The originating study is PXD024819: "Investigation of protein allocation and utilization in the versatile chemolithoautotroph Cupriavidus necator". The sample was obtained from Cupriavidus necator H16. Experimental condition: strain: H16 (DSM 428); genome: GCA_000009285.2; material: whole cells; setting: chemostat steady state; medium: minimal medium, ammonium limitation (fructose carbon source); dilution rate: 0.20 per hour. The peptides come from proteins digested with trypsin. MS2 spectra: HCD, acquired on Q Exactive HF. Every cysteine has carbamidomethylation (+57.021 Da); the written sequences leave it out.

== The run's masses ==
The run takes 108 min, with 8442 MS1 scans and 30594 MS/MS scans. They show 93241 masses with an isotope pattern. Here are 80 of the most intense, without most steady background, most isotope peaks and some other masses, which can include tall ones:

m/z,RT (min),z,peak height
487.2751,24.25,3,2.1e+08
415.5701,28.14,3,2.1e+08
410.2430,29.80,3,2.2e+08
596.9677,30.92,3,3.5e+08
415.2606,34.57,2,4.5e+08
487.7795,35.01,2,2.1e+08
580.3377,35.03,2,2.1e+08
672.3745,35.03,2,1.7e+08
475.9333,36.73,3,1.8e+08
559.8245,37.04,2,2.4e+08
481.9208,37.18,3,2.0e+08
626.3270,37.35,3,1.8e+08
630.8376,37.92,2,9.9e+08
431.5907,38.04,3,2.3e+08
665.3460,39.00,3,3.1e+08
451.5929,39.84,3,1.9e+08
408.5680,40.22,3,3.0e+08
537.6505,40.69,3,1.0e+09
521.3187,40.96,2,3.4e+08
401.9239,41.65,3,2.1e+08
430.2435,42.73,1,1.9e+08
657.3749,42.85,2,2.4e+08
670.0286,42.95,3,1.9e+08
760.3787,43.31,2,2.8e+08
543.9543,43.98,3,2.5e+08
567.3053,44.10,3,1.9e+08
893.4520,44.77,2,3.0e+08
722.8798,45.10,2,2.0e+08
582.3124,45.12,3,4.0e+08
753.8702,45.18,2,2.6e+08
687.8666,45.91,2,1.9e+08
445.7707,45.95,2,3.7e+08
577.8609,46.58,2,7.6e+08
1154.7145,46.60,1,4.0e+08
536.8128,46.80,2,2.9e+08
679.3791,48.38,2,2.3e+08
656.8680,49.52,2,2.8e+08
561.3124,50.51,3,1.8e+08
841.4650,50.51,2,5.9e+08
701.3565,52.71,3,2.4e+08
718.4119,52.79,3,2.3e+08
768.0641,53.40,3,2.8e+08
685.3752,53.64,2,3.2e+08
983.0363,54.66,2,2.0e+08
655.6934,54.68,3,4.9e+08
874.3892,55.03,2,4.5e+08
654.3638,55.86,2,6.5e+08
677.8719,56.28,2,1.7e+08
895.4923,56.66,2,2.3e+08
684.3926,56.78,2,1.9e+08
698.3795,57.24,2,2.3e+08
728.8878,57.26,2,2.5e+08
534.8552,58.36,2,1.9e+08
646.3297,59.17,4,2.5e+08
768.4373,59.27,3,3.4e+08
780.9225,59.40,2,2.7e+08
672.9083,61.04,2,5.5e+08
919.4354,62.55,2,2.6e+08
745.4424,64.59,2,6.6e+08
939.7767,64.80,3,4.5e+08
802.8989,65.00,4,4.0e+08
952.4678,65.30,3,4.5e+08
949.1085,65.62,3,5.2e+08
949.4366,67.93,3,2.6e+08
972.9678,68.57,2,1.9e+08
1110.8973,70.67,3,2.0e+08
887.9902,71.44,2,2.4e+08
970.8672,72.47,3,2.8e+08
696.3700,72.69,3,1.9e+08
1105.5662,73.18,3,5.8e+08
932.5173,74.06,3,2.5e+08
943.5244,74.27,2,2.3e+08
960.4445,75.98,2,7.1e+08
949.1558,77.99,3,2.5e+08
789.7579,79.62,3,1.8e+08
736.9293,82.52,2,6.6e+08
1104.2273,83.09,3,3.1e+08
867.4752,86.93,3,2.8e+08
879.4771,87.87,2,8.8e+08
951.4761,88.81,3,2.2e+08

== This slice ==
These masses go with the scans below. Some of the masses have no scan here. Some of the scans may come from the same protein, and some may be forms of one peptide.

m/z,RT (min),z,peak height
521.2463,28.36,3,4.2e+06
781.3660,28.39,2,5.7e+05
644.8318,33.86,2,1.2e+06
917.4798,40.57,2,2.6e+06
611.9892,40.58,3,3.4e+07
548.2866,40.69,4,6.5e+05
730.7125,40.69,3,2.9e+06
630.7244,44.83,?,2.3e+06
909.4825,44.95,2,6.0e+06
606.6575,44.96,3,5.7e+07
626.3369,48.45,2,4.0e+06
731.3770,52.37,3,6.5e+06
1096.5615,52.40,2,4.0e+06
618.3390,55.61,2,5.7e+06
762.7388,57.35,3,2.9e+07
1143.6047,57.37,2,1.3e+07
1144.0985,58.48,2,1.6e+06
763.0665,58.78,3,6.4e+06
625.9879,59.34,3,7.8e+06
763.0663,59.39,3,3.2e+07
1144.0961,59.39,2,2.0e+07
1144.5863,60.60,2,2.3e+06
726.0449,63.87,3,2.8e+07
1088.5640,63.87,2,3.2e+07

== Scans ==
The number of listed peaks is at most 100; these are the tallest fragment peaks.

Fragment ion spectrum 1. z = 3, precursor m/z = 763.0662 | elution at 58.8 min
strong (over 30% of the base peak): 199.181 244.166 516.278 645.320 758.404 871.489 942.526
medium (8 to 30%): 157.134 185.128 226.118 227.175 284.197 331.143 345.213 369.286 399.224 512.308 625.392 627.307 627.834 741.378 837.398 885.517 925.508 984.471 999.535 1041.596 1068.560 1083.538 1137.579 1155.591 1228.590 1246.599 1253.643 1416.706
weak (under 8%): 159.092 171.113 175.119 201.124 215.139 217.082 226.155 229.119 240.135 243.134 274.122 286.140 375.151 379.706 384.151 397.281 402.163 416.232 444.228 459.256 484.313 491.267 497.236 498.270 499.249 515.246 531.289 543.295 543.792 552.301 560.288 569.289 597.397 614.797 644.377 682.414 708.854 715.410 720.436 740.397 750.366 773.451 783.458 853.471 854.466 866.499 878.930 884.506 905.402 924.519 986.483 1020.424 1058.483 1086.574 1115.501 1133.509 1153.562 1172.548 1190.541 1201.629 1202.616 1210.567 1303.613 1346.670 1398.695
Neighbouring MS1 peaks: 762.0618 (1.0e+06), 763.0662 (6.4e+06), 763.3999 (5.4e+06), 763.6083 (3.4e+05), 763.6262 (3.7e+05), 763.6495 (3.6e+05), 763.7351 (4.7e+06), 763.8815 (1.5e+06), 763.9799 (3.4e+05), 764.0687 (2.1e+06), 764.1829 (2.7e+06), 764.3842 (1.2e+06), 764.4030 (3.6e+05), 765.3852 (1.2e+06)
Candidate: IIGIDLGTTN[+0.9840]SCVAILEGNTPK
Confidence: firm
Protein: Chaperone protein DnaK (dnaK, Q0K757)
Peaks accounted for:
| m/z | ion |
|---|---|
| 758.404 | y7 |
| 645.320 | y6 |
| 942.526 | y9 |
| 871.489 | y8 |
| 516.278 | y5 |
| 199.181 | a2 |
| 244.166 | y2 |
| 227.175 | b2 |
| 512.308 | b5 |
| 284.197 | b3 |
| 331.143 | int. CVA |
| 1246.599 | b12 |
| 625.392 | b6 |
| 1041.596 | y10 |
| 345.213 | y3 |
| 999.535 | b10 |
| 157.134 | int. AI-CO |
| 1416.706 | b14 |
| 1228.590 | b12-H2O |
| 741.378 | y7-NH3 |
| 185.128 | int. AI |
| 925.508 | y9-NH3 |
| 369.286 | a4 |
| 627.307 | y6-H2O |
| 399.224 | int. IGID |
| 1068.560 | b11-H2O |
| 397.281 | b4 |
| 286.140 | int. GID |
| 226.155 | y2-H2O |
| 243.134 | int. LE |
| 740.397 | y7-H2O |
| 783.458 | b8 |
| 854.466 | y8-NH3 |
| 201.124 | int. ID-CO |
| 459.256 | y4 |
| 379.706 | y7^2 |
| 1086.574 | b11 |
| 215.139 | int. LE-CO |
| 1201.629 | y11 |
| 171.113 | int. IG |
| 229.119 | int. ID |
| 884.506 | b9 |
| 682.414 | b7 |
| 1398.695 | b14-H2O |
| 866.499 | b9-H2O |
| 924.519 | y9-H2O |
| 498.270 | y5-H2O |
| 217.082 | int. TN[+0.9840] |
| 402.163 | int. EGNT |
| 597.397 | a6 |
| 499.249 | y5-NH3 |
| 375.151 | int. GTTN[+0.9840] |
| 853.471 | y8-H2O |
| 444.228 | int. CVAI |
| 484.313 | a5 |

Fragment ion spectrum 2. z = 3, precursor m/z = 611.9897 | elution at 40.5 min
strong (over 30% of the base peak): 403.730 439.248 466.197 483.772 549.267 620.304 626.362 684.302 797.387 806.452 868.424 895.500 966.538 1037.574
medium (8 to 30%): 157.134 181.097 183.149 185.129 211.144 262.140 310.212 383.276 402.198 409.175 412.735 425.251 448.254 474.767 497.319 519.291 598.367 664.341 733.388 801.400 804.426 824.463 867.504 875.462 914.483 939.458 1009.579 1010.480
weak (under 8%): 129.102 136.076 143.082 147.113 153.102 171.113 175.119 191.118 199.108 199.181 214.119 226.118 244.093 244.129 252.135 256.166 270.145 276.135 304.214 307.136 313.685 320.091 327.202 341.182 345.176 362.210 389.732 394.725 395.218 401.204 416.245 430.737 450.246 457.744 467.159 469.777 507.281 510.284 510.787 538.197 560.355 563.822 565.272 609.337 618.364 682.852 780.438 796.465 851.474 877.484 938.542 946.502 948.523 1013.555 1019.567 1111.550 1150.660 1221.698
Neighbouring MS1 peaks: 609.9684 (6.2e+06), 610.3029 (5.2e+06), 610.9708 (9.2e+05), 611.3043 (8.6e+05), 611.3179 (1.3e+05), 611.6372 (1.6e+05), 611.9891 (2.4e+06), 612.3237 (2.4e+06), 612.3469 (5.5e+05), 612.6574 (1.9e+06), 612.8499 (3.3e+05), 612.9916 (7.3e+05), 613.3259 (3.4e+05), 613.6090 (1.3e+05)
Candidate: RIINEPTAAALAFGM[+15.9949]DK
Confidence: firm
Protein: Chaperone protein DnaK (dnaK, Q0K757)
Peaks accounted for:
| m/z | ion |
|---|---|
| 684.302 | y6 |
| 439.248 | b8-H2O^2 |
| 626.362 | b5 |
| 1037.574 | b10 |
| 483.772 | b9^2 |
| 806.452 | b7-H2O |
| 620.304 | y6-CH4SO |
| 797.387 | y7 |
| 895.500 | b8 |
| 466.197 | y4 |
| 868.424 | y8 |
| 549.267 | y5-CH4SO |
| 403.730 | b7-H2O^2 |
| 966.538 | b9 |
| 824.463 | b7 |
| 733.388 | y7-CH4SO |
| 402.198 | y4-CH4SO |
| 939.458 | y9 |
| 448.254 | b8^2 |
| 804.426 | y8-CH4SO |
| 519.291 | b10^2 |
| 474.767 | b9-H2O^2 |
| 412.735 | b7^2 |
| 497.319 | b4 |
| 157.134 | int. AL-CO |
| 181.097 | int. PT-H2O |
| 875.462 | y9-CH4SO |
| 185.129 | int. AL |
| 1009.579 | a10 |
| 598.367 | a5 |
| 262.140 | y2 |
| 383.276 | b3 |
| 409.175 | y3 |
| 867.504 | a8 |
| 938.542 | a9 |
| 946.502 | y10-CH4SO |
| 1019.567 | b10-H2O |
| 256.166 | int. AAL |
| 510.787 | b10-H2O^2+i |
| 313.685 | b5^2 |
| 171.113 | int. PT-CO |
| 467.159 | int. FGM[+15.9949]D |
| 143.082 | int. AA |
| 510.284 | b10-H2O^2 |
| 877.484 | b8-H2O |
| 199.108 | int. PT |
| 147.113 | y1 |
| 214.119 | int. AAA |
| 252.135 | int. PTA-H2O |
| 129.102 | y1-H2O |
| 276.135 | int. AFG |
| 320.091 | int. GM[+15.9949]D |
| 362.210 | b6^2 |
| 1111.550 | y11 |
| 244.093 | int. NE |
| 327.202 | int. AAAL |
| 1221.698 | b12 |
| 796.465 | a7 |
| 345.176 | y3-CH4SO |
| 948.523 | b9-H2O |
| 270.145 | int. PTA |
| 341.182 | int. PTAA |
| 1150.660 | b11 |
| 609.337 | b5-NH3 |
| 307.136 | y5^2 |
| 244.129 | y2-H2O |

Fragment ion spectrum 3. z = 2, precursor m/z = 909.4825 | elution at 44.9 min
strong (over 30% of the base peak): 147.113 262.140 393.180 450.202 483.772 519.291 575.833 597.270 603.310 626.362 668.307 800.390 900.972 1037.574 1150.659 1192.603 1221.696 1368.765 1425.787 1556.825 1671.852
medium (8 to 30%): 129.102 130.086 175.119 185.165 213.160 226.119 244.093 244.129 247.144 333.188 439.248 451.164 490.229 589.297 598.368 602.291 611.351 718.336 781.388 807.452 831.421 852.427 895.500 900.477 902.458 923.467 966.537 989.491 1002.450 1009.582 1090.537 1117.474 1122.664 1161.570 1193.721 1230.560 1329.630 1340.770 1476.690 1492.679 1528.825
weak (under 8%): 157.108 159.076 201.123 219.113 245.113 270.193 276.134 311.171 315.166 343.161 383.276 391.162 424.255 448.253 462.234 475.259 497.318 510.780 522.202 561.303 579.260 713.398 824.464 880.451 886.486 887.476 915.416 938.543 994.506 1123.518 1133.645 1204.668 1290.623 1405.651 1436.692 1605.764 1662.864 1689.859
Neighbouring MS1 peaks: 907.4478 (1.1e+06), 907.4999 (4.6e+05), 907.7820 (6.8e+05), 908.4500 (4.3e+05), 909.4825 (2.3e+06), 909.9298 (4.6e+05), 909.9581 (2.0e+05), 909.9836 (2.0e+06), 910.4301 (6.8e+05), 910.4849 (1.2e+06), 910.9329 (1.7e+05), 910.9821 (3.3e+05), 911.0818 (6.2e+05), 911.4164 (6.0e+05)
Compared with scan 2, the neutral mass is about 16.00 Da lighter. The peaks in common include scan 2's b9, b9^2, b10, b10^2, b11, b12, y1 and y2. Shifted by that mass: that scan's y3 to 393.180, y4 to 450.202, y6 to 668.307, y7 to 781.388, y8 to 852.427.
Candidate: RIINEPTAAALAFGMDK
Confidence: firm
Protein: Chaperone protein DnaK (dnaK, Q0K757)
Peaks accounted for:
| m/z | ion |
|---|---|
| 1221.696 | b12 |
| 597.270 | y5 |
| 450.202 | y4 |
| 262.140 | y2 |
| 1037.574 | b10 |
| 900.972 | precursor-NH3^2 |
| 1150.659 | b11 |
| 519.291 | b10^2 |
| 668.307 | y6 |
| 1368.765 | b13 |
| 147.113 | y1 |
| 1425.787 | b14 |
| 1671.852 | b16 |
| 626.362 | b5 |
| 1556.825 | b15 |
| 483.772 | b9^2 |
| 575.833 | b11^2 |
| 393.180 | y3 |
| 1192.603 | y12 |
| 1340.770 | a13 |
| 129.102 | y1-H2O |
| 900.477 | precursor-H2O^2 |
| 611.351 | b12^2 |
| 781.388 | y7 |
| 966.537 | b9 |
| 1122.664 | a11 |
| 895.500 | b8 |
| 130.086 | y1-NH3 |
| 852.427 | y8 |
| 1528.825 | a15 |
| 451.164 | int. FGMD |
| 244.129 | y2-H2O |
| 923.467 | y9 |
| 439.248 | b8-H2O^2 |
| 1009.582 | a10 |
| 598.368 | a5 |
| 276.134 | int. AFG |
| 713.398 | b14^2 |
| 497.318 | b4 |
| 315.166 | int. TAAA |
| 383.276 | b3 |
| 448.253 | b8^2 |
| 462.234 | y9^2 |
| 475.259 | b9-NH3^2 |
| 510.780 | b10-NH3^2 |
| 824.464 | b7 |
| 938.543 | a9 |
| 579.260 | y5-H2O |
| 1204.668 | b12-NH3 |
| 994.506 | y10 |
| 219.113 | int. AF |
| 270.193 | b2 |
| 245.113 | y2-NH3 |
Likely interfering peptide: AGDVFVLDSDPTPGDGTR/2 at m/z 909.93, with y1 175.119, b3 244.093, y3 333.188, b4 343.161, b5 490.229, b6 589.297, y6 602.291, y8 800.390, y9 915.416, y10 1002.450, y11 1117.474, y12 1230.560, y13 1329.630, y14 1476.690

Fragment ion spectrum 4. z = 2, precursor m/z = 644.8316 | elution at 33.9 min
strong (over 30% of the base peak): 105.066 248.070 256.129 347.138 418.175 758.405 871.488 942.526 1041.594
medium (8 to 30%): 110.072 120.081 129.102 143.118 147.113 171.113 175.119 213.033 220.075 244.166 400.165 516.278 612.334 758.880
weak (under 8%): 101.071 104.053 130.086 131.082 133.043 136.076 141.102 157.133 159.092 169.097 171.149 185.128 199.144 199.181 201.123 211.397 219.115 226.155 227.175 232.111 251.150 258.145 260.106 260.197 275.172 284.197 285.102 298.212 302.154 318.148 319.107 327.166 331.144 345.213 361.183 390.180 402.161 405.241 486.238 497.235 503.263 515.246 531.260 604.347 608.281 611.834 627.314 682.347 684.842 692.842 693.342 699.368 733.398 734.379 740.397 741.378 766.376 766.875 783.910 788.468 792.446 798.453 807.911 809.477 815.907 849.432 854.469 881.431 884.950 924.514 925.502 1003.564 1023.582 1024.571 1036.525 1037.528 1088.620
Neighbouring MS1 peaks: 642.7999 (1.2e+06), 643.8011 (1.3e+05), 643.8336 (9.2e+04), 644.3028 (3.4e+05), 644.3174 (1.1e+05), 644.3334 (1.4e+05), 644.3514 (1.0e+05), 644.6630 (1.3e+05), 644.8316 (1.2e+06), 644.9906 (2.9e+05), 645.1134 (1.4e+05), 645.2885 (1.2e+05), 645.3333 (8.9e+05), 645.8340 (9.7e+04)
Compared with scan 1, the neutral mass is about 998.53 Da lighter. Recurring here: that scan's y2, y3, y5, y7, y8, y9 and y10. Shifted by that mass: that scan's b12 to 248.070 (b2 here), b14 to 418.175 (b4 here).
Candidate: SCVAILEGNTPK
Confidence: firm
Protein: Chaperone protein DnaK (dnaK, Q0K757)
Peaks accounted for:
| m/z | ion |
|---|---|
| 248.070 | b2 |
| 942.526 | y9 |
| 758.405 | y7 |
| 347.138 | b3 |
| 418.175 | b4 |
| 871.488 | y8 |
| 1041.594 | y10 |
| 516.278 | y5 |
| 244.166 | y2 |
| 220.075 | a2 |
| 129.102 | y1-H2O |
| 147.113 | y1 |
| 171.113 | int. VA |
| 143.118 | int. VA-CO |
| 400.165 | b4-H2O |
| 531.260 | b5 |
| 345.213 | y3 |
| 130.086 | y1-NH3 |
| 740.397 | y7-H2O |
| 185.128 | int. AI |
| 226.155 | y2-H2O |
| 331.144 | int. CVA |
| 924.514 | y9-H2O |
| 627.314 | y6-H2O |
| 741.378 | y7-NH3 |
| 503.263 | a5 |
| 925.502 | y9-NH3 |
| 260.106 | int. CV |
| 199.181 | int. IL-CO |
| 232.111 | int. CV-CO |
| 390.180 | a4 |
| 133.043 | Imm-C(cam) |
| 854.469 | y8-NH3 |
| 284.197 | int. VAI |
| 227.175 | int. IL |
| 1023.582 | y10-H2O |
| 298.212 | int. AIL |
| 157.133 | int. AI-CO |
| 402.161 | int. EGNT |
| 1024.571 | y10-NH3 |

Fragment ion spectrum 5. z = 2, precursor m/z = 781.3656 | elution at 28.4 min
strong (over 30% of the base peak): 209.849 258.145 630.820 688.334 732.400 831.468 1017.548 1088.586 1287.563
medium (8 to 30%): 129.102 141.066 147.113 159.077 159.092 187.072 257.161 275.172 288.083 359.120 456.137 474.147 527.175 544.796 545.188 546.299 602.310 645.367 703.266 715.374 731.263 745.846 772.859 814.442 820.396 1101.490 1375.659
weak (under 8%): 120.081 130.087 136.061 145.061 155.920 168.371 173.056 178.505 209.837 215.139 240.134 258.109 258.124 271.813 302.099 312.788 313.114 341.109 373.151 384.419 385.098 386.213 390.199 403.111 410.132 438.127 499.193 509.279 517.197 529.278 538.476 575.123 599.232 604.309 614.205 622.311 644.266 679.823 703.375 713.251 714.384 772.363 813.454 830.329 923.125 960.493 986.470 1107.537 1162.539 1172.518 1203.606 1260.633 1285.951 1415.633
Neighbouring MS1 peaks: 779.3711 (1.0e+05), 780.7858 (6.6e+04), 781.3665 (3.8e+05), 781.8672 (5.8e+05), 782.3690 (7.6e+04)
Candidate: ADN[+0.9840]GDAWVSVRDQK
Confidence: firm
Protein: Chaperone protein DnaK (dnaK, Q0K757)
Peaks accounted for:
| m/z | ion |
|---|---|
| 732.400 | y6 |
| 831.468 | y7 |
| 688.334 | y12^2 |
| 1017.548 | y8 |
| 630.820 | y11^2 |
| 1287.563 | b12 |
| 258.145 | y2-NH3 |
| 1088.586 | y9 |
| 275.172 | y2 |
| 288.083 | int. DN[+0.9840]G |
| 546.299 | y4 |
| 257.161 | y2-H2O |
| 545.188 | b6 |
| 474.147 | b5 |
| 456.137 | b5-H2O |
| 359.120 | b4 |
| 187.072 | b2 |
| 645.367 | y5 |
| 544.796 | y9^2 |
| 147.113 | y1 |
| 731.263 | b7 |
| 129.102 | y1-H2O |
| 715.374 | y6-NH3 |
| 814.442 | y7-NH3 |
| 703.266 | a7 |
| 772.859 | precursor-NH3^2 |
| 745.846 | y13^2 |
| 527.175 | b6-H2O |
| 159.092 | Imm-W |
| 602.310 | y10^2 |
| 159.077 | a2 |
| 1375.659 | y12 |
| 1203.606 | y10 |
| 258.124 | int. AW |
| 403.111 | int. DN[+0.9840]GD |
| 713.251 | b7-H2O |
| 145.061 | int. N[+0.9840]G-CO |
| 679.823 | y12-NH3^2 |
| 813.454 | y7-H2O |
| 830.329 | b8 |
| 772.363 | precursor-H2O^2 |
| 1260.633 | y11 |
| 509.279 | y8^2 |
| 130.087 | y1-NH3 |
| 714.384 | y6-H2O |
| 341.109 | b4-H2O |
| 373.151 | int. DAW |
| 622.311 | y11-NH3^2 |
| 173.056 | int. N[+0.9840]G |
| 302.099 | b3 |
| 529.278 | y4-NH3 |
| 390.199 | y3 |

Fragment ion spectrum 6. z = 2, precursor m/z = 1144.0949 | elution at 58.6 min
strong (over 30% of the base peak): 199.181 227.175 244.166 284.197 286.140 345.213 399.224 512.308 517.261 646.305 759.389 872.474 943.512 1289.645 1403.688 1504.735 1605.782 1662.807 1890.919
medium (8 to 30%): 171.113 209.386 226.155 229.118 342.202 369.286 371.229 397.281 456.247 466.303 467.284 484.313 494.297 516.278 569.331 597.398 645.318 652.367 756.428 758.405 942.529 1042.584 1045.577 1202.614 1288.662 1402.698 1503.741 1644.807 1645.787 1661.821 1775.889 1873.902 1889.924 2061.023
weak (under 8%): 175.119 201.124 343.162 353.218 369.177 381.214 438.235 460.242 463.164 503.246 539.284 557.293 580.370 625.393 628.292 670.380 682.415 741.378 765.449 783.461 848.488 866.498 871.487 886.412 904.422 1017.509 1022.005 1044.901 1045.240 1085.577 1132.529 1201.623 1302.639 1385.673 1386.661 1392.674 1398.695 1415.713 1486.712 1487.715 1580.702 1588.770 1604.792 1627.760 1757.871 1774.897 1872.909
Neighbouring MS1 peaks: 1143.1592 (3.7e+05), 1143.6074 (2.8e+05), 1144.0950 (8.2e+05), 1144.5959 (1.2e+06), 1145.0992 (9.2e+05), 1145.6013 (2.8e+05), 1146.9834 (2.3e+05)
The same neutral mass as scan 1, in a different charge state and at about the same time. A modification may sit on another residue here, which would move the fragments between the two sites. Shared peaks include scan 1's b3, b4, b5, b6, b7, b8, y2 and y3.
Candidate: IIGIDLGTTNSCVAILEGN[+0.9840]TPK
Confidence: firm
Protein: Chaperone protein DnaK (dnaK, Q0K757)
Peaks accounted for:
| m/z | ion |
|---|---|
| 1662.807 | y16 |
| 284.197 | b3 |
| 759.389 | y7 |
| 512.308 | b5 |
| 399.224 | int. IGID |
| 1504.735 | y14 |
| 244.166 | y2 |
| 199.181 | a2 |
| 227.175 | b2 |
| 943.512 | y9 |
| 1890.919 | y18 |
| 1403.688 | y13 |
| 517.261 | y5 |
| 646.305 | y6 |
| 345.213 | y3 |
| 1289.645 | y12 |
| 1605.782 | y15 |
| 286.140 | int. GID |
| 872.474 | y8 |
| 1775.889 | y17 |
| 369.286 | a4 |
| 1202.614 | y11 |
| 484.313 | a5 |
| 1042.584 | y10 |
| 1645.787 | y16-NH3 |
| 494.297 | b5-H2O |
| 1644.807 | y16-H2O |
| 645.318 | y12^2 |
| 597.398 | a6 |
| 342.202 | int. IDL |
| 229.118 | int. ID |
| 397.281 | b4 |
| 226.155 | y2-H2O |
| 2061.023 | y20 |
| 1873.902 | y18-NH3 |
| 171.113 | int. IG |
| 625.393 | b6 |
| 1487.715 | y14-NH3 |
| 460.242 | y4 |
| 1386.661 | y13-NH3 |
| 1872.909 | y18-H2O |
| 765.449 | b8-H2O |
| 1415.713 | b14 |
| 682.415 | b7 |
| 201.124 | int. ID-CO |
| 866.498 | b9-H2O |
| 628.292 | y6-H2O |
| 1757.871 | y17-H2O |
| 741.378 | y7-H2O |
| 1486.712 | y14-H2O |
| 783.461 | b8 |
| 1385.673 | y13-H2O |
| 1022.005 | y20-H2O^2 |
| 1085.577 | b11 |
| 1398.695 | b14-NH3 |
| 1588.770 | y15-NH3 |
| 463.164 | int. TNSC |

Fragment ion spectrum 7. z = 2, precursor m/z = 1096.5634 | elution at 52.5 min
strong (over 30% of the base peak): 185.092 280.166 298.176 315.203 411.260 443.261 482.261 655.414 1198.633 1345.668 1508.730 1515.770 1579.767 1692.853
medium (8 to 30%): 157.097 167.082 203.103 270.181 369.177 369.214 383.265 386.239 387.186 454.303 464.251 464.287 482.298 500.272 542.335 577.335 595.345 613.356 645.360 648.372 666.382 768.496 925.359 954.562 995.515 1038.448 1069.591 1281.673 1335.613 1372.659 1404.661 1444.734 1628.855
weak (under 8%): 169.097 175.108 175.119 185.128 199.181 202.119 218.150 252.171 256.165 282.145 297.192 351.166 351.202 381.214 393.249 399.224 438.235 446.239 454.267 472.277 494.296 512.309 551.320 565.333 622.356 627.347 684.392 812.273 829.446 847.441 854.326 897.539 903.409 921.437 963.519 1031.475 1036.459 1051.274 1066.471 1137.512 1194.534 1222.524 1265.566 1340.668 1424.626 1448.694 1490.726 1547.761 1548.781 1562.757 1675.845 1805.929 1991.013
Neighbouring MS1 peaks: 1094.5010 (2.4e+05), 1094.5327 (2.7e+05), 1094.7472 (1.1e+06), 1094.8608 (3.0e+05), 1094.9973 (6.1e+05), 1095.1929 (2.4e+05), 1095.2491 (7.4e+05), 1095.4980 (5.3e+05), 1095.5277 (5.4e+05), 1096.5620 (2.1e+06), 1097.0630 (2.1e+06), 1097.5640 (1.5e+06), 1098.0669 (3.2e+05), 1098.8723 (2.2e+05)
Candidate: TTPSIIAYM[+15.9949]EDGEILVGAPAK
Confidence: firm
Protein: Chaperone protein DnaK (dnaK, Q0K757)
Peaks accounted for:
| m/z | ion |
|---|---|
| 315.203 | y3 |
| 443.261 | y5 |
| 1579.767 | y15 |
| 1508.730 | y14 |
| 298.176 | y3-NH3 |
| 1692.853 | y16 |
| 1345.668 | y13 |
| 1198.633 | y12 |
| 411.260 | int. PSII |
| 1515.770 | y15-CH4SO |
| 482.261 | b5-H2O |
| 655.414 | y7 |
| 185.092 | b2-H2O |
| 954.562 | y10 |
| 542.335 | y6 |
| 995.515 | y19^2 |
| 1444.734 | y14-CH4SO |
| 1069.591 | y11 |
| 383.265 | int. ILVG |
| 482.298 | int. PSIIA |
| 1281.673 | y13-CH4SO |
| 1628.855 | y16-CH4SO |
| 369.177 | b4-H2O |
| 595.345 | b6-H2O |
| 270.181 | int. LVG |
| 666.382 | b7-H2O |
| 386.239 | y4 |
| 768.496 | y8 |
| 203.103 | b2 |
| 500.272 | b5 |
| 645.360 | int. PSIIAY |
| 369.214 | y4-NH3 |
| 157.097 | int. VG |
| 613.356 | b6 |
| 387.186 | b4 |
| 185.128 | int. IA |
| 963.519 | y19-CH4SO^2 |
| 218.150 | y2 |
| 175.108 | a2 |
| 282.145 | b3-H2O |
| 829.446 | b8-H2O |
| 472.277 | a5 |
| 297.192 | y3-H2O |
| 169.097 | int. AP |
| 684.392 | b7 |
| 1805.929 | y17 |
| 1490.726 | y14-H2O |
| 1424.626 | b13 |
| 897.539 | y9 |
| 399.224 | int. TPSI |

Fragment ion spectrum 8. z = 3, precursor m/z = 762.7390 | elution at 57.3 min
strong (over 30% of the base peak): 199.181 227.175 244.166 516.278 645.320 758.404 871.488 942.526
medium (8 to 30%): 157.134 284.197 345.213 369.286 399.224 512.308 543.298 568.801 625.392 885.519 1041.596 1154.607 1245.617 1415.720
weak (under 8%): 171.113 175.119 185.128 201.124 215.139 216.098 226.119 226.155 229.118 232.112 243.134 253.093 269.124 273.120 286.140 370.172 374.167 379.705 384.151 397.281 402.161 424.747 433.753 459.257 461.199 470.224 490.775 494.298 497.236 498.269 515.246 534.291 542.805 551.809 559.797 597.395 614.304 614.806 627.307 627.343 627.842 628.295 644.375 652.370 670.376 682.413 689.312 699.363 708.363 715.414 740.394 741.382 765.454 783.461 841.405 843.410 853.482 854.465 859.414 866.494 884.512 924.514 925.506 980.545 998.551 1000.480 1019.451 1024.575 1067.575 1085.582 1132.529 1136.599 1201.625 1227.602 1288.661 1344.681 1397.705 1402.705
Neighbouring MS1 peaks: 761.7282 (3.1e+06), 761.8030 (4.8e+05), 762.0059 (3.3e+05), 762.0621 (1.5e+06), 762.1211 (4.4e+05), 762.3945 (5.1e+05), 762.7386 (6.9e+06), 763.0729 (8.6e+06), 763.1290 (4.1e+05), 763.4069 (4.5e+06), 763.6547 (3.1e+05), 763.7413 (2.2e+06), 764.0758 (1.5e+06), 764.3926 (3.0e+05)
Relative to scan 6, this peptide measures about 0.98 Da lighter. Recurring here: scan 6's b5, b6, b7, b8, b11, b14, y2 and y3. Moved by the same mass: that scan's y4 to 459.257, y5 to 516.278, y6 to 645.320, y7 to 758.404, y8 to 871.488.
Candidate: IIGIDLGTTNSCVAILEGNTPK
Confidence: firm
Protein: Chaperone protein DnaK (dnaK, Q0K757)
Peaks accounted for:
| m/z | ion |
|---|---|
| 758.404 | y7 |
| 645.320 | y6 |
| 942.526 | y9 |
| 871.488 | y8 |
| 516.278 | y5 |
| 199.181 | a2 |
| 244.166 | y2 |
| 227.175 | b2 |
| 284.197 | b3 |
| 512.308 | b5 |
| 1041.596 | y10 |
| 625.392 | b6 |
| 1245.617 | b12 |
| 345.213 | y3 |
| 369.286 | a4 |
| 1415.720 | b14 |
| 157.134 | int. AI-CO |
| 399.224 | int. IGID |
| 925.506 | y9-NH3 |
| 397.281 | b4 |
| 1201.625 | y11 |
| 1085.582 | b11 |
| 998.551 | b10 |
| 741.382 | y7-NH3 |
| 783.461 | b8 |
| 740.394 | y7-H2O |
| 286.140 | int. GID |
| 627.307 | y6-H2O |
| 185.128 | int. AI |
| 1067.575 | b11-H2O |
| 1288.661 | y12 |
| 924.514 | y9-H2O |
| 1227.602 | b12-H2O |
| 216.098 | int. TN |
| 459.257 | y4 |
| 866.494 | b9-H2O |
| 243.134 | int. LE |
| 682.413 | b7 |
| 854.465 | y8-NH3 |
| 226.155 | y2-H2O |
| 498.269 | y5-H2O |
| 884.512 | b9 |
| 171.113 | int. IG |
| 765.454 | b8-H2O |
| 229.118 | int. ID |
| 1397.705 | b14-H2O |
| 980.545 | b10-H2O |
| 853.482 | y8-H2O |
| 215.139 | int. LE-CO |
| 201.124 | int. ID-CO |
| 379.705 | y7^2 |
| 402.161 | int. EGNT |
| 597.395 | a6 |
| 1402.705 | y13 |
| 1344.681 | b13 |
| 628.295 | y6-NH3 |
| 273.120 | int. GNT |
| 374.167 | int. GTTN |
| 370.172 | int. GNTP |
| 494.298 | b5-H2O |
| 1024.575 | y10-NH3 |

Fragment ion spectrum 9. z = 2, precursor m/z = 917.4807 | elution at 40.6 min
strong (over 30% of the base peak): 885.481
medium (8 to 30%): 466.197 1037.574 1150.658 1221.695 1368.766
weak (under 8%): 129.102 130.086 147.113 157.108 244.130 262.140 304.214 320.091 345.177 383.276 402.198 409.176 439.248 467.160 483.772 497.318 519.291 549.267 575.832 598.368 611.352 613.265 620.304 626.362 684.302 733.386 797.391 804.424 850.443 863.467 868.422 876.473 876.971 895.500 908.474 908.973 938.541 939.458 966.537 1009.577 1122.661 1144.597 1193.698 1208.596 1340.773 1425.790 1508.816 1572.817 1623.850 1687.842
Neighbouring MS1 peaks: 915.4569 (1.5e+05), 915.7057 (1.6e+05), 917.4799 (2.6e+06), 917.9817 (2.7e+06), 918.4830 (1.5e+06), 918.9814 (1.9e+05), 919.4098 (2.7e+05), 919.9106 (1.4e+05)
Same neutral mass as scan 2, in a different charge state and at about the same time. Recurring here: scan 2's y1, y2, y3, y4, y6, y7, y8 and y9.
Candidate: RIINEPTAAALAFGM[+15.9949]DK
Confidence: firm
Protein: Chaperone protein DnaK (dnaK, Q0K757)
Peaks accounted for:
| m/z | ion |
|---|---|
| 885.481 | precursor-CH4SO^2 |
| 1221.695 | b12 |
| 1150.658 | b11 |
| 466.197 | y4 |
| 1368.766 | b13 |
| 1037.574 | b10 |
| 626.362 | b5 |
| 613.265 | y5 |
| 402.198 | y4-CH4SO |
| 908.973 | precursor-NH3^2 |
| 549.267 | y5-CH4SO |
| 262.140 | y2 |
| 684.302 | y6 |
| 519.291 | b10^2 |
| 966.537 | b9 |
| 908.474 | precursor-H2O^2 |
| 147.113 | y1 |
| 1340.773 | a13 |
| 620.304 | y6-CH4SO |
| 1122.661 | a11 |
| 1193.698 | a12 |
| 1425.790 | b14 |
| 409.176 | y3 |
| 129.102 | y1-H2O |
| 895.500 | b8 |
| 575.832 | b11^2 |
| 611.352 | b12^2 |
| 1144.597 | y12-CH4SO |
| 1208.596 | y12 |
| 483.772 | b9^2 |
| 804.424 | y8-CH4SO |
| 130.086 | y1-NH3 |
| 1623.850 | b16-CH4SO |
| 1508.816 | b15-CH4SO |
| 345.177 | y3-CH4SO |
| 868.422 | y8 |
| 797.391 | y7 |
| 598.368 | a5 |
| 1009.577 | a10 |
| 1687.842 | b16 |
| 733.386 | y7-CH4SO |
| 497.318 | b4 |
| 1572.817 | b15 |
| 467.160 | int. FGM[+15.9949]D |
| 383.276 | b3 |
| 244.130 | y2-H2O |
| 939.458 | y9 |
| 320.091 | int. GM[+15.9949]D |
| 439.248 | b8-H2O^2 |
| 938.541 | a9 |

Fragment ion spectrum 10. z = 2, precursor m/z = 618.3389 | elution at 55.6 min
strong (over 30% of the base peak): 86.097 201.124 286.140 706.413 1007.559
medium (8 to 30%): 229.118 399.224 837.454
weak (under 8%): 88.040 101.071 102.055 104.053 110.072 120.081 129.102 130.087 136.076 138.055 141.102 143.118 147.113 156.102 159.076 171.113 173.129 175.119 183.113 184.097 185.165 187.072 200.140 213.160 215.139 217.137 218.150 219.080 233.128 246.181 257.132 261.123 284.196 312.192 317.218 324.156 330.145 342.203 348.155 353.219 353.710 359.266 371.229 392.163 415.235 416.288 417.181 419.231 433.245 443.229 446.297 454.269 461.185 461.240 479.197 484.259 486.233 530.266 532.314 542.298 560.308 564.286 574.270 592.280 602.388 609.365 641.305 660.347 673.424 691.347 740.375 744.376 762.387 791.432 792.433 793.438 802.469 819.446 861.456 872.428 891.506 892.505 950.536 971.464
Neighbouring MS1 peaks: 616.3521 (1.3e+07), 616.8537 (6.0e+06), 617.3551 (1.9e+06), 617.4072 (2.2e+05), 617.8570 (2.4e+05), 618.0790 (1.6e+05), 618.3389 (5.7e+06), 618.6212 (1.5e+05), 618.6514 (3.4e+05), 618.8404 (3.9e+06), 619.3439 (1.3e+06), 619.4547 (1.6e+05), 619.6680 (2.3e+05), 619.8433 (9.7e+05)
Candidate: DIGLMPYSIVK
Confidence: firm
Protein: Chaperone protein DnaK (dnaK, Q0K757)
Peaks accounted for:
| m/z | ion |
|---|---|
| 201.124 | a2 |
| 286.140 | b3 |
| 706.413 | y6 |
| 86.097 | Imm-L/I |
| 1007.559 | y9 |
| 229.118 | b2 |
| 837.454 | y7 |
| 399.224 | b4 |
| 104.053 | Imm-M |
| 371.229 | a4 |
| 348.155 | int. PYS |
| 461.240 | int. PYSI |
| 446.297 | y4 |
| 560.308 | int. PYSIV |
| 147.113 | y1 |
| 143.118 | int. IG-CO |
| 330.145 | int. PYS-H2O |
| 171.113 | int. IG |
| 129.102 | y1-H2O |
| 246.181 | y2 |
| 950.536 | y8 |
| 261.123 | int. PY |
| 136.076 | Imm-Y |
| 213.160 | int. IV |
| 130.087 | y1-NH3 |
| 353.710 | y6^2 |
| 185.165 | int. IV-CO |
| 359.266 | y3 |
| 233.128 | int. PY-CO |
| 88.040 | a1 |
| 609.365 | y5 |
| 284.196 | int. IGL |
| 479.197 | int. MPYS |
| 819.446 | y7-H2O |
| 392.163 | int. MPY |
| 530.266 | b5 |
| 419.231 | y7^2 |
| 415.235 | int. IGLM |

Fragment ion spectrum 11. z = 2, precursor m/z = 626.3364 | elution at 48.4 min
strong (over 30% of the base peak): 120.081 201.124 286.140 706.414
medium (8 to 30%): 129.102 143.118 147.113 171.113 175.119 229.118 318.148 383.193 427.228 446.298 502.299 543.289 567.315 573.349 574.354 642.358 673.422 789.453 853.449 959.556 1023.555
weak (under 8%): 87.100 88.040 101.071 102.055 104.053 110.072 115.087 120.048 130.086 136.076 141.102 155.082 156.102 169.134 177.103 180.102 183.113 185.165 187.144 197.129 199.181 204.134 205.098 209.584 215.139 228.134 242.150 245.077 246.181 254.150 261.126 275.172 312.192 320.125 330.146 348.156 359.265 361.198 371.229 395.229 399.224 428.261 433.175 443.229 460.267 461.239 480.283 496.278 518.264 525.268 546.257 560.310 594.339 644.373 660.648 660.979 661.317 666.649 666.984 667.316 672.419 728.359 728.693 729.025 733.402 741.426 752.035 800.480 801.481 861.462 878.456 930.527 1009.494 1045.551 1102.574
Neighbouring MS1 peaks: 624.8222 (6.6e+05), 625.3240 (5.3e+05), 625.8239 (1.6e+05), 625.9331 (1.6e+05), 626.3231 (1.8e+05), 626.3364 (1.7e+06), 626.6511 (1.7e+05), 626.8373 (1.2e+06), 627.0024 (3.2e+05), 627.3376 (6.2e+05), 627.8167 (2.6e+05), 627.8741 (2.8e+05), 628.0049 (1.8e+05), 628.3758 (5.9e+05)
Compared with scan 10, this peptide measures about 16.00 Da heavier. The peaks in common include that scan's b2, b3, b4, y1, y2, y3, y4 and y6. Shifted by that mass, divided by the ion's charge: scan 10's b5 to 546.257, y7 to 853.449, y7^2 to 427.228, y9 to 1023.555.
Candidate: DIGLM[+15.9949]PYSIVK
Confidence: firm
Protein: Chaperone protein DnaK (dnaK, Q0K757)
Peaks accounted for:
| m/z | ion |
|---|---|
| 201.124 | a2 |
| 706.414 | y6 |
| 286.140 | b3 |
| 229.118 | b2 |
| 853.449 | y7 |
| 1023.555 | y9 |
| 143.118 | int. IG-CO |
| 147.113 | y1 |
| 959.556 | y9-CH4SO |
| 129.102 | y1-H2O |
| 171.113 | int. IG |
| 789.453 | y7-CH4SO |
| 318.148 | int. GLM[+15.9949] |
| 427.228 | y7^2 |
| 446.298 | y4 |
| 399.224 | b4 |
| 246.181 | y2 |
| 136.076 | Imm-Y |
| 130.086 | y1-NH3 |
| 348.156 | int. PYS |
| 461.239 | int. PYSI |
| 560.310 | y10-NH3^2 |
| 371.229 | a4 |
| 261.126 | int. LM[+15.9949] |
| 395.229 | y7-CH4SO^2 |
| 104.053 | Imm-M |
| 594.339 | precursor-CH4SO^2 |
| 359.265 | y3 |
| 88.040 | a1 |
| 518.264 | a5 |
| 330.146 | int. PYS-H2O |
| 546.257 | b5 |
Likely interfering peptide: FGDEQVLVWR/2 at m/z 624.82, with y1 175.119, b2 205.098, b3 320.125, y2 361.198, y3 460.267, y4 573.349, y5 672.419, y6 800.480

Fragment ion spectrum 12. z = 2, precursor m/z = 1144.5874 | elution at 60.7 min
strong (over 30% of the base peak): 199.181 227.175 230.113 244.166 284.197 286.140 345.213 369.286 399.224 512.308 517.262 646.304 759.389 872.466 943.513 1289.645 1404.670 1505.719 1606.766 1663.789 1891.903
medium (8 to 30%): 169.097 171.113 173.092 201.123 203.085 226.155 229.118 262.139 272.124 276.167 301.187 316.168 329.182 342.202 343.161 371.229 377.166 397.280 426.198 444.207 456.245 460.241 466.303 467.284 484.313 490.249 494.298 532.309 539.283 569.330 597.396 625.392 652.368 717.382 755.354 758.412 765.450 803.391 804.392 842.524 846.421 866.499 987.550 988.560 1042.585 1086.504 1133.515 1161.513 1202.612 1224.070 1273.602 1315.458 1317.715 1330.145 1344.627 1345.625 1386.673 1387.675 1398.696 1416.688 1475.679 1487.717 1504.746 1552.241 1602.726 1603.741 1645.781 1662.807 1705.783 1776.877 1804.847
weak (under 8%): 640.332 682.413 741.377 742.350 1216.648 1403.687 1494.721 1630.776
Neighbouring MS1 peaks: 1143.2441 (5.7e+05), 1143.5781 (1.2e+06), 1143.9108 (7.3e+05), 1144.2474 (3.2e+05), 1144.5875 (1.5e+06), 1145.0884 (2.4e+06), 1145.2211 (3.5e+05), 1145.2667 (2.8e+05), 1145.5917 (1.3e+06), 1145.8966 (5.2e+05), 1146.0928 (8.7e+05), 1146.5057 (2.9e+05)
Against scan 1, this peptide measures about 0.98 Da heavier. The peaks in common include that scan's b2, b3, b4, b5, b6, b7, y2 and y3. Shifted by that mass: scan 1's y4 to 460.241, y5 to 517.262, y6 to 646.304, y7 to 759.389, y8 to 872.466.
Candidate: IIGIDLGTTN[+0.9840]SCVAILEGN[+0.9840]TPK
Confidence: firm
Protein: Chaperone protein DnaK (dnaK, Q0K757)
Peaks accounted for:
| m/z | ion |
|---|---|
| 1663.789 | y16 |
| 284.197 | b3 |
| 759.389 | y7 |
| 512.308 | b5 |
| 1404.670 | y13 |
| 399.224 | int. IGID |
| 1505.719 | y14 |
| 244.166 | y2 |
| 227.175 | b2 |
| 199.181 | a2 |
| 517.262 | y5 |
| 345.213 | y3 |
| 1289.645 | y12 |
| 943.513 | y9 |
| 646.304 | y6 |
| 1891.903 | y18 |
| 286.140 | int. GID |
| 1606.766 | y15 |
| 369.286 | a4 |
| 872.466 | y8 |
| 1202.612 | y11 |
| 484.313 | a5 |
| 1776.877 | y17 |
| 1645.781 | y16-H2O |
| 494.298 | b5-H2O |
| 1387.675 | y13-H2O+i |
| 460.241 | y4 |
| 342.202 | int. IDL |
| 597.396 | a6 |
| 625.392 | b6 |
| 397.280 | b4 |
| 171.113 | int. IG |
| 1042.585 | y10 |
| 229.118 | int. ID |
| 1386.673 | y13-H2O |
| 226.155 | y2-H2O |
| 1487.717 | y14-H2O |
| 201.123 | int. ID-CO |
| 765.450 | b8-H2O |
| 866.499 | b9-H2O |
| 1398.696 | b14-H2O |
| 741.377 | y7-H2O |
| 682.413 | b7 |

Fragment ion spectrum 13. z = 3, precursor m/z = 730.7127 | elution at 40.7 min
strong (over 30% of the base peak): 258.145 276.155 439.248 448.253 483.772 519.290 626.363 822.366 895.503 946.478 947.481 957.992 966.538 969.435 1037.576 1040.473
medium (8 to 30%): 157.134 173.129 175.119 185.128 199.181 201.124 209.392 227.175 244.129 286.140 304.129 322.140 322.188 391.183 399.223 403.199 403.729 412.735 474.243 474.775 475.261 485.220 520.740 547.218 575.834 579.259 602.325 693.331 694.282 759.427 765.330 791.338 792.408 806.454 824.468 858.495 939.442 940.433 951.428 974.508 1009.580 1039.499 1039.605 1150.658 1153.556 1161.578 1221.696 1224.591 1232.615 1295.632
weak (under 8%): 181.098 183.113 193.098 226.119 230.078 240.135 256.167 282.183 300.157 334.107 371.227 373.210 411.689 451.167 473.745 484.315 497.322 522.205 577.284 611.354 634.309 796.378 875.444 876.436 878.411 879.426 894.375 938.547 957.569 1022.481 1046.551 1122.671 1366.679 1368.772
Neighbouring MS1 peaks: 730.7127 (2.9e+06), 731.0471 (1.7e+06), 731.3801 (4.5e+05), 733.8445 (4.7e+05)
Relative to scan 3, the neutral mass is about 372.17 Da heavier. Shared peaks include that scan's b9^2, b10, b10^2, b11, b11^2, b12, b12^2 and b13. Shifted by that mass: scan 3's y2 to 634.309 (y5 here), y4 to 822.366 (y7 here), y5 to 969.435 (y8 here), y6 to 1040.473 (y9 here), y7 to 1153.556 (y10 here).
Candidate: RIINEPTAAALAFGMDKN[+0.9840]EK
Confidence: firm
Protein: Chaperone protein DnaK (dnaK, Q0K757)
Peaks accounted for:
| m/z | ion |
|---|---|
| 1037.576 | b10 |
| 439.248 | b8-H2O^2 |
| 483.772 | b9^2 |
| 1040.473 | y9 |
| 969.435 | y8 |
| 519.290 | b10^2 |
| 822.366 | y7 |
| 966.538 | b9 |
| 957.992 | b18^2 |
| 895.503 | b8 |
| 276.155 | y2 |
| 626.363 | b5 |
| 258.145 | y2-H2O |
| 448.253 | b8^2 |
| 1153.556 | y10 |
| 1221.696 | b12 |
| 391.183 | y3 |
| 806.454 | b7-H2O |
| 403.729 | b7-H2O^2 |
| 485.220 | y8^2 |
| 824.468 | b7 |
| 1224.591 | y11 |
| 1150.658 | b11 |
| 227.175 | int. II |
| 412.735 | b7^2 |
| 199.181 | int. II-CO |
| 157.134 | int. AL-CO |
| 575.834 | b11^2 |
| 520.740 | y9^2 |
| 1009.580 | a10 |
| 1295.632 | y12 |
| 244.129 | int. DK |
| 475.261 | b9-NH3^2 |
| 185.128 | int. AL |
| 951.428 | y8-H2O |
| 634.309 | y5 |
| 497.322 | b4 |
| 611.354 | b12^2 |
| 451.167 | int. FGMD |
| 411.689 | y7^2 |
| 1368.772 | b13 |
| 256.167 | int. AAL |
| 1122.671 | a11 |
| 577.284 | y10^2 |
| 1366.679 | y13 |
| 938.547 | a9 |

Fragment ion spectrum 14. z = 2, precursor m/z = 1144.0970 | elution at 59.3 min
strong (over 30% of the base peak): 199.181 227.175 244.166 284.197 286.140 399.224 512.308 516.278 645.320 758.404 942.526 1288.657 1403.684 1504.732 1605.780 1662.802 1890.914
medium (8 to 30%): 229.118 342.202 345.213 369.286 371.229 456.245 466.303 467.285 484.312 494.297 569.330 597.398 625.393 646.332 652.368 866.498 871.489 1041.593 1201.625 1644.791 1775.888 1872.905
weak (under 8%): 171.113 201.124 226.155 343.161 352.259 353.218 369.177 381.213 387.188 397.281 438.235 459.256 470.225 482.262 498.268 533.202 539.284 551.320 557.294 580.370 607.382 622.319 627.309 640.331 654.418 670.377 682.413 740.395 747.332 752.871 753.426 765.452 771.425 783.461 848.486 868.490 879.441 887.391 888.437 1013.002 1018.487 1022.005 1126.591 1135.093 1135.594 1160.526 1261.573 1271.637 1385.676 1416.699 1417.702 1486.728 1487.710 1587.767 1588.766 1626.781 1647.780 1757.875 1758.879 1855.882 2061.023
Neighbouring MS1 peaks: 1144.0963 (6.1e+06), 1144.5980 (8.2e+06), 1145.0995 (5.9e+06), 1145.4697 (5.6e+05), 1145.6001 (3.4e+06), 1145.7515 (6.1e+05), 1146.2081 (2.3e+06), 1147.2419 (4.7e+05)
The same neutral mass as scan 1, at another charge. Recurring here: that scan's y4, y5, y6, y7, y8, y9, y10 and y11.
Candidate: IIGIDLGTTN[+0.9840]SCVAILEGNTPK
Confidence: firm
Protein: Chaperone protein DnaK (dnaK, Q0K757)
Peaks accounted for:
| m/z | ion |
|---|---|
| 1662.802 | y16 |
| 1403.684 | y13 |
| 284.197 | b3 |
| 758.404 | y7 |
| 512.308 | b5 |
| 1504.732 | y14 |
| 399.224 | int. IGID |
| 199.181 | a2 |
| 516.278 | y5 |
| 1288.657 | y12 |
| 942.526 | y9 |
| 227.175 | b2 |
| 1890.914 | y18 |
| 1605.780 | y15 |
| 645.320 | y6 |
| 244.166 | y2 |
| 286.140 | int. GID |
| 369.286 | a4 |
| 1201.625 | y11 |
| 1775.888 | y17 |
| 871.489 | y8 |
| 1644.791 | y16-H2O |
| 484.312 | a5 |
| 597.398 | a6 |
| 1041.593 | y10 |
| 494.297 | b5-H2O |
| 345.213 | y3 |
| 625.393 | b6 |
| 342.202 | int. IDL |
| 866.498 | b9-H2O |
| 1872.905 | y18-H2O |
| 229.118 | int. ID |
| 397.281 | b4 |
| 171.113 | int. IG |
| 2061.023 | y20 |
| 1135.594 | precursor-NH3^2 |
| 1385.676 | y13-H2O |
| 765.452 | b8-H2O |
| 682.413 | b7 |
| 1486.728 | y14-H2O |
| 1758.879 | y17-H2O+i |
| 1487.710 | y14-NH3 |
| 459.256 | y4 |
| 226.155 | y2-H2O |
| 1588.766 | y15-NH3 |
| 387.188 | int. DLGT |
| 1757.875 | y17-H2O |
| 879.441 | y17-H2O^2 |
| 201.124 | int. ID-CO |
| 627.309 | y6-H2O |
| 1135.093 | precursor-H2O^2 |
| 1022.005 | y20-H2O^2 |
| 783.461 | b8 |
| 1587.767 | y15-H2O |
| 607.382 | b6-H2O |
| 1417.702 | b14+i |
| 654.418 | a7 |
| 1416.699 | b14 |
| 498.268 | y5-H2O |
| 752.871 | y14^2 |
| 740.395 | y7-H2O |
| 1271.637 | y12-NH3 |

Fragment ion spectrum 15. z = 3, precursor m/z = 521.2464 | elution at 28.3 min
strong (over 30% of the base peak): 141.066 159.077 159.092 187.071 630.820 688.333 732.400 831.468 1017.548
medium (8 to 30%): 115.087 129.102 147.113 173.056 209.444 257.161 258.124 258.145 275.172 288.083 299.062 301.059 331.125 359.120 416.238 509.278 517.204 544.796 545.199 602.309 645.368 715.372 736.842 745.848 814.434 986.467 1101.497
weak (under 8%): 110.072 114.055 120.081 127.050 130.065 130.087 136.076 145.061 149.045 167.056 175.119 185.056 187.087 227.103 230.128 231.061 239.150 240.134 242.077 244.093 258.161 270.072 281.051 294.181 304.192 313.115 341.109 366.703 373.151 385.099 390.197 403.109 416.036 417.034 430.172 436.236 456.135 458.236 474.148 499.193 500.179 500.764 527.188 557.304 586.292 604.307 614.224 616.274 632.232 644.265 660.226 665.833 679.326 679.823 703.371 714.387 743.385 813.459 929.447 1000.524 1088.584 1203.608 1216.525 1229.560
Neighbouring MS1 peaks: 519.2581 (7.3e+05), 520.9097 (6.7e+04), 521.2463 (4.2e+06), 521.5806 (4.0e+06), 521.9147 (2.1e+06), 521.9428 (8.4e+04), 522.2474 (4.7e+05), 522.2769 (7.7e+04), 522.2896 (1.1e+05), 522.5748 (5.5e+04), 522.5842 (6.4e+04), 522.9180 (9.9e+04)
The same neutral mass as scan 5, in a different charge state and at about the same time. The peaks in common include scan 5's y8^2, y9, y9^2, y10, y10^2, y11^2, y12^2 and y13^2.
Candidate: ADN[+0.9840]GDAWVSVRDQK
Confidence: firm
Protein: Chaperone protein DnaK (dnaK, Q0K757)
Peaks accounted for:
| m/z | ion |
|---|---|
| 732.400 | y6 |
| 831.468 | y7 |
| 159.077 | a2 |
| 187.071 | b2 |
| 688.333 | y12^2 |
| 1017.548 | y8 |
| 630.820 | y11^2 |
| 159.092 | Imm-W |
| 258.145 | y2-NH3 |
| 544.796 | y9^2 |
| 288.083 | int. DN[+0.9840]G |
| 745.848 | y13^2 |
| 359.120 | b4 |
| 275.172 | y2 |
| 509.278 | y8^2 |
| 257.161 | y2-H2O |
| 602.309 | y10^2 |
| 814.434 | y7-NH3 |
| 147.113 | y1 |
| 129.102 | y1-H2O |
| 645.368 | y5 |
| 258.124 | int. AW |
| 736.842 | y13-H2O^2 |
| 331.125 | a4 |
| 173.056 | int. N[+0.9840]G |
| 715.372 | y6-NH3 |
| 416.238 | y7^2 |
| 679.823 | y12-NH3^2 |
| 714.387 | y6-H2O |
| 403.109 | int. DN[+0.9840]GD |
| 1088.584 | y9 |
| 145.061 | int. N[+0.9840]G-CO |
| 456.135 | b5-H2O |
| 130.087 | y1-NH3 |
| 679.326 | y12-H2O^2 |
| 458.236 | int. SVRD |
| 474.148 | b5 |
| 390.197 | y3 |
| 373.151 | int. DAW |
| 341.109 | b4-H2O |
| 813.459 | y7-H2O |
| 1203.608 | y10 |
| 500.764 | y8-NH3^2 |
| 1000.524 | y8-NH3 |
| 366.703 | y6^2 |
| 187.087 | y3-NH3^2 |
| 231.061 | int. DN[+0.9840] |
| 230.128 | int. AW-CO |
| 430.172 | int. GDAW |
| 244.093 | int. DQ |

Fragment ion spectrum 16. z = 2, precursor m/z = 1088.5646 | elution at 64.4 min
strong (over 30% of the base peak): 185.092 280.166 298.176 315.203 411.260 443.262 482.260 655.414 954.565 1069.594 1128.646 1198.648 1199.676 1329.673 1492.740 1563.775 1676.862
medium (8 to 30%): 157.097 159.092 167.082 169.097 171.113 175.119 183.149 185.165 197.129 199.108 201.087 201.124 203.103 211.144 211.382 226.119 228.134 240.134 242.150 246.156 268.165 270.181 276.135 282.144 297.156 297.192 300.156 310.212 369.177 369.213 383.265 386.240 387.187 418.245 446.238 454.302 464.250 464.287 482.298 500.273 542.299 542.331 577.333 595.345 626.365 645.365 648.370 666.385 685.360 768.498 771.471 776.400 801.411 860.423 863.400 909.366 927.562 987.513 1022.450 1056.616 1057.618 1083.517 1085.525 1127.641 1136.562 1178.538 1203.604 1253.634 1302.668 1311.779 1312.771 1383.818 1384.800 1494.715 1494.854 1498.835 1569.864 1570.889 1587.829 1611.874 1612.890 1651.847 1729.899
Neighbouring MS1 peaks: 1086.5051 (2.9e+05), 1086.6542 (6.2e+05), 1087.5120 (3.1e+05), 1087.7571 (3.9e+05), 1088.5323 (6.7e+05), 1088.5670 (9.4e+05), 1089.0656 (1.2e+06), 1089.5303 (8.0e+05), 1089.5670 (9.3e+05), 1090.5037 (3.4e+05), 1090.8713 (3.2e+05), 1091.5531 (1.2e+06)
Compared with scan 7, this peptide measures about 16.00 Da lighter. Recurring here: scan 7's y3, y4, y5, y6, y7, y8, y10 and y11. Shifted by that mass, divided by the ion's charge: that scan's y13 to 1329.673, y14 to 1492.740, y15 to 1563.775, y16 to 1676.862, y19^2 to 987.513.
Candidate: TTPSIIAYMEDGEILVGAPAK
Confidence: firm
Protein: Chaperone protein DnaK (dnaK, Q0K757)
Peaks accounted for:
| m/z | ion |
|---|---|
| 1563.775 | y15 |
| 1492.740 | y14 |
| 315.203 | y3 |
| 443.262 | y5 |
| 1329.673 | y13 |
| 298.176 | y3-NH3 |
| 1676.862 | y16 |
| 185.092 | b2-H2O |
| 411.260 | int. PSII |
| 954.565 | y10 |
| 655.414 | y7 |
| 482.260 | b5-H2O |
| 1069.594 | y11 |
| 542.331 | y6 |
| 482.298 | int. PSIIA |
| 383.265 | int. ILVG |
| 386.240 | y4 |
| 369.177 | b4-H2O |
| 666.385 | b7-H2O |
| 201.124 | y2-NH3 |
| 226.119 | int. GAP |
| 270.181 | int. LVG |
| 595.345 | b6-H2O |
| 768.498 | y8 |
| 369.213 | y4-NH3 |
| 500.273 | b5 |
| 203.103 | b2 |
| 645.365 | int. PSIIAY |
| 300.156 | b3 |
| 387.187 | b4 |
| 169.097 | int. AP |
| 157.097 | int. VG |
| 987.513 | y19^2 |
| 297.192 | y3-H2O |
| 297.156 | int. GAPA |
| 282.144 | b3-H2O |
| 199.108 | int. TP |
| 240.134 | int. APA |
Likely interfering peptide: GLGFACADALAAEGVDVVIVAR/2 at m/z 1087.57, with b2 171.113, y1 175.119, b3 228.134, y2 246.156, b5 446.238, y7 771.471, y9 927.562, y11 1127.641

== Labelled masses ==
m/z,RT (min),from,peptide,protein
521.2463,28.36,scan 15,ADN[+0.9840]GDAWVSVRDQK,dnaK
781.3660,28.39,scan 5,ADN[+0.9840]GDAWVSVRDQK,dnaK
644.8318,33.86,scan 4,SCVAILEGNTPK,dnaK
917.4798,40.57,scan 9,RIINEPTAAALAFGM[+15.9949]DK,dnaK
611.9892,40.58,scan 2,RIINEPTAAALAFGM[+15.9949]DK,dnaK
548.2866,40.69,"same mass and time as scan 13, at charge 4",RIINEPTAAALAFGMDKN[+0.9840]EK,dnaK
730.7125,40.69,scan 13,RIINEPTAAALAFGMDKN[+0.9840]EK,dnaK
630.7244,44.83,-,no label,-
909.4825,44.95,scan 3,RIINEPTAAALAFGMDK,dnaK
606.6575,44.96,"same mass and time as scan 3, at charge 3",RIINEPTAAALAFGMDK,dnaK
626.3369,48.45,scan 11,DIGLM[+15.9949]PYSIVK,dnaK
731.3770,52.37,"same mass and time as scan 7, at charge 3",TTPSIIAYM[+15.9949]EDGEILVGAPAK,dnaK
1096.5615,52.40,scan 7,TTPSIIAYM[+15.9949]EDGEILVGAPAK,dnaK
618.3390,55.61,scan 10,DIGLMPYSIVK,dnaK
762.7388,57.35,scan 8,IIGIDLGTTNSCVAILEGNTPK,dnaK
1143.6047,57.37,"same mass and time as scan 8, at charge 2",IIGIDLGTTNSCVAILEGNTPK,dnaK
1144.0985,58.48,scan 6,IIGIDLGTTNSCVAILEGN[+0.9840]TPK,dnaK
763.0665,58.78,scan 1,IIGIDLGTTN[+0.9840]SCVAILEGNTPK,dnaK
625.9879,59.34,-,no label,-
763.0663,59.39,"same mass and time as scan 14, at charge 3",IIGIDLGTTN[+0.9840]SCVAILEGNTPK,dnaK
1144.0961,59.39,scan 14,IIGIDLGTTN[+0.9840]SCVAILEGNTPK,dnaK
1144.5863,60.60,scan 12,IIGIDLGTTN[+0.9840]SCVAILEGN[+0.9840]TPK,dnaK
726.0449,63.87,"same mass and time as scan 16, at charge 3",TTPSIIAYMEDGEILVGAPAK,dnaK
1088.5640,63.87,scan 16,TTPSIIAYMEDGEILVGAPAK,dnaK

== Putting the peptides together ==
- Scans 1, 2, 3, 4, 5, 6, 7, 8, 9, 10, 11, 12, 13, 14, 15 and 16: 7 peptides of Chaperone protein DnaK (dnaK, Q0K757). These scans cover residues 4-25, 35-55, 85-109 and 167-186 of its 650 residues.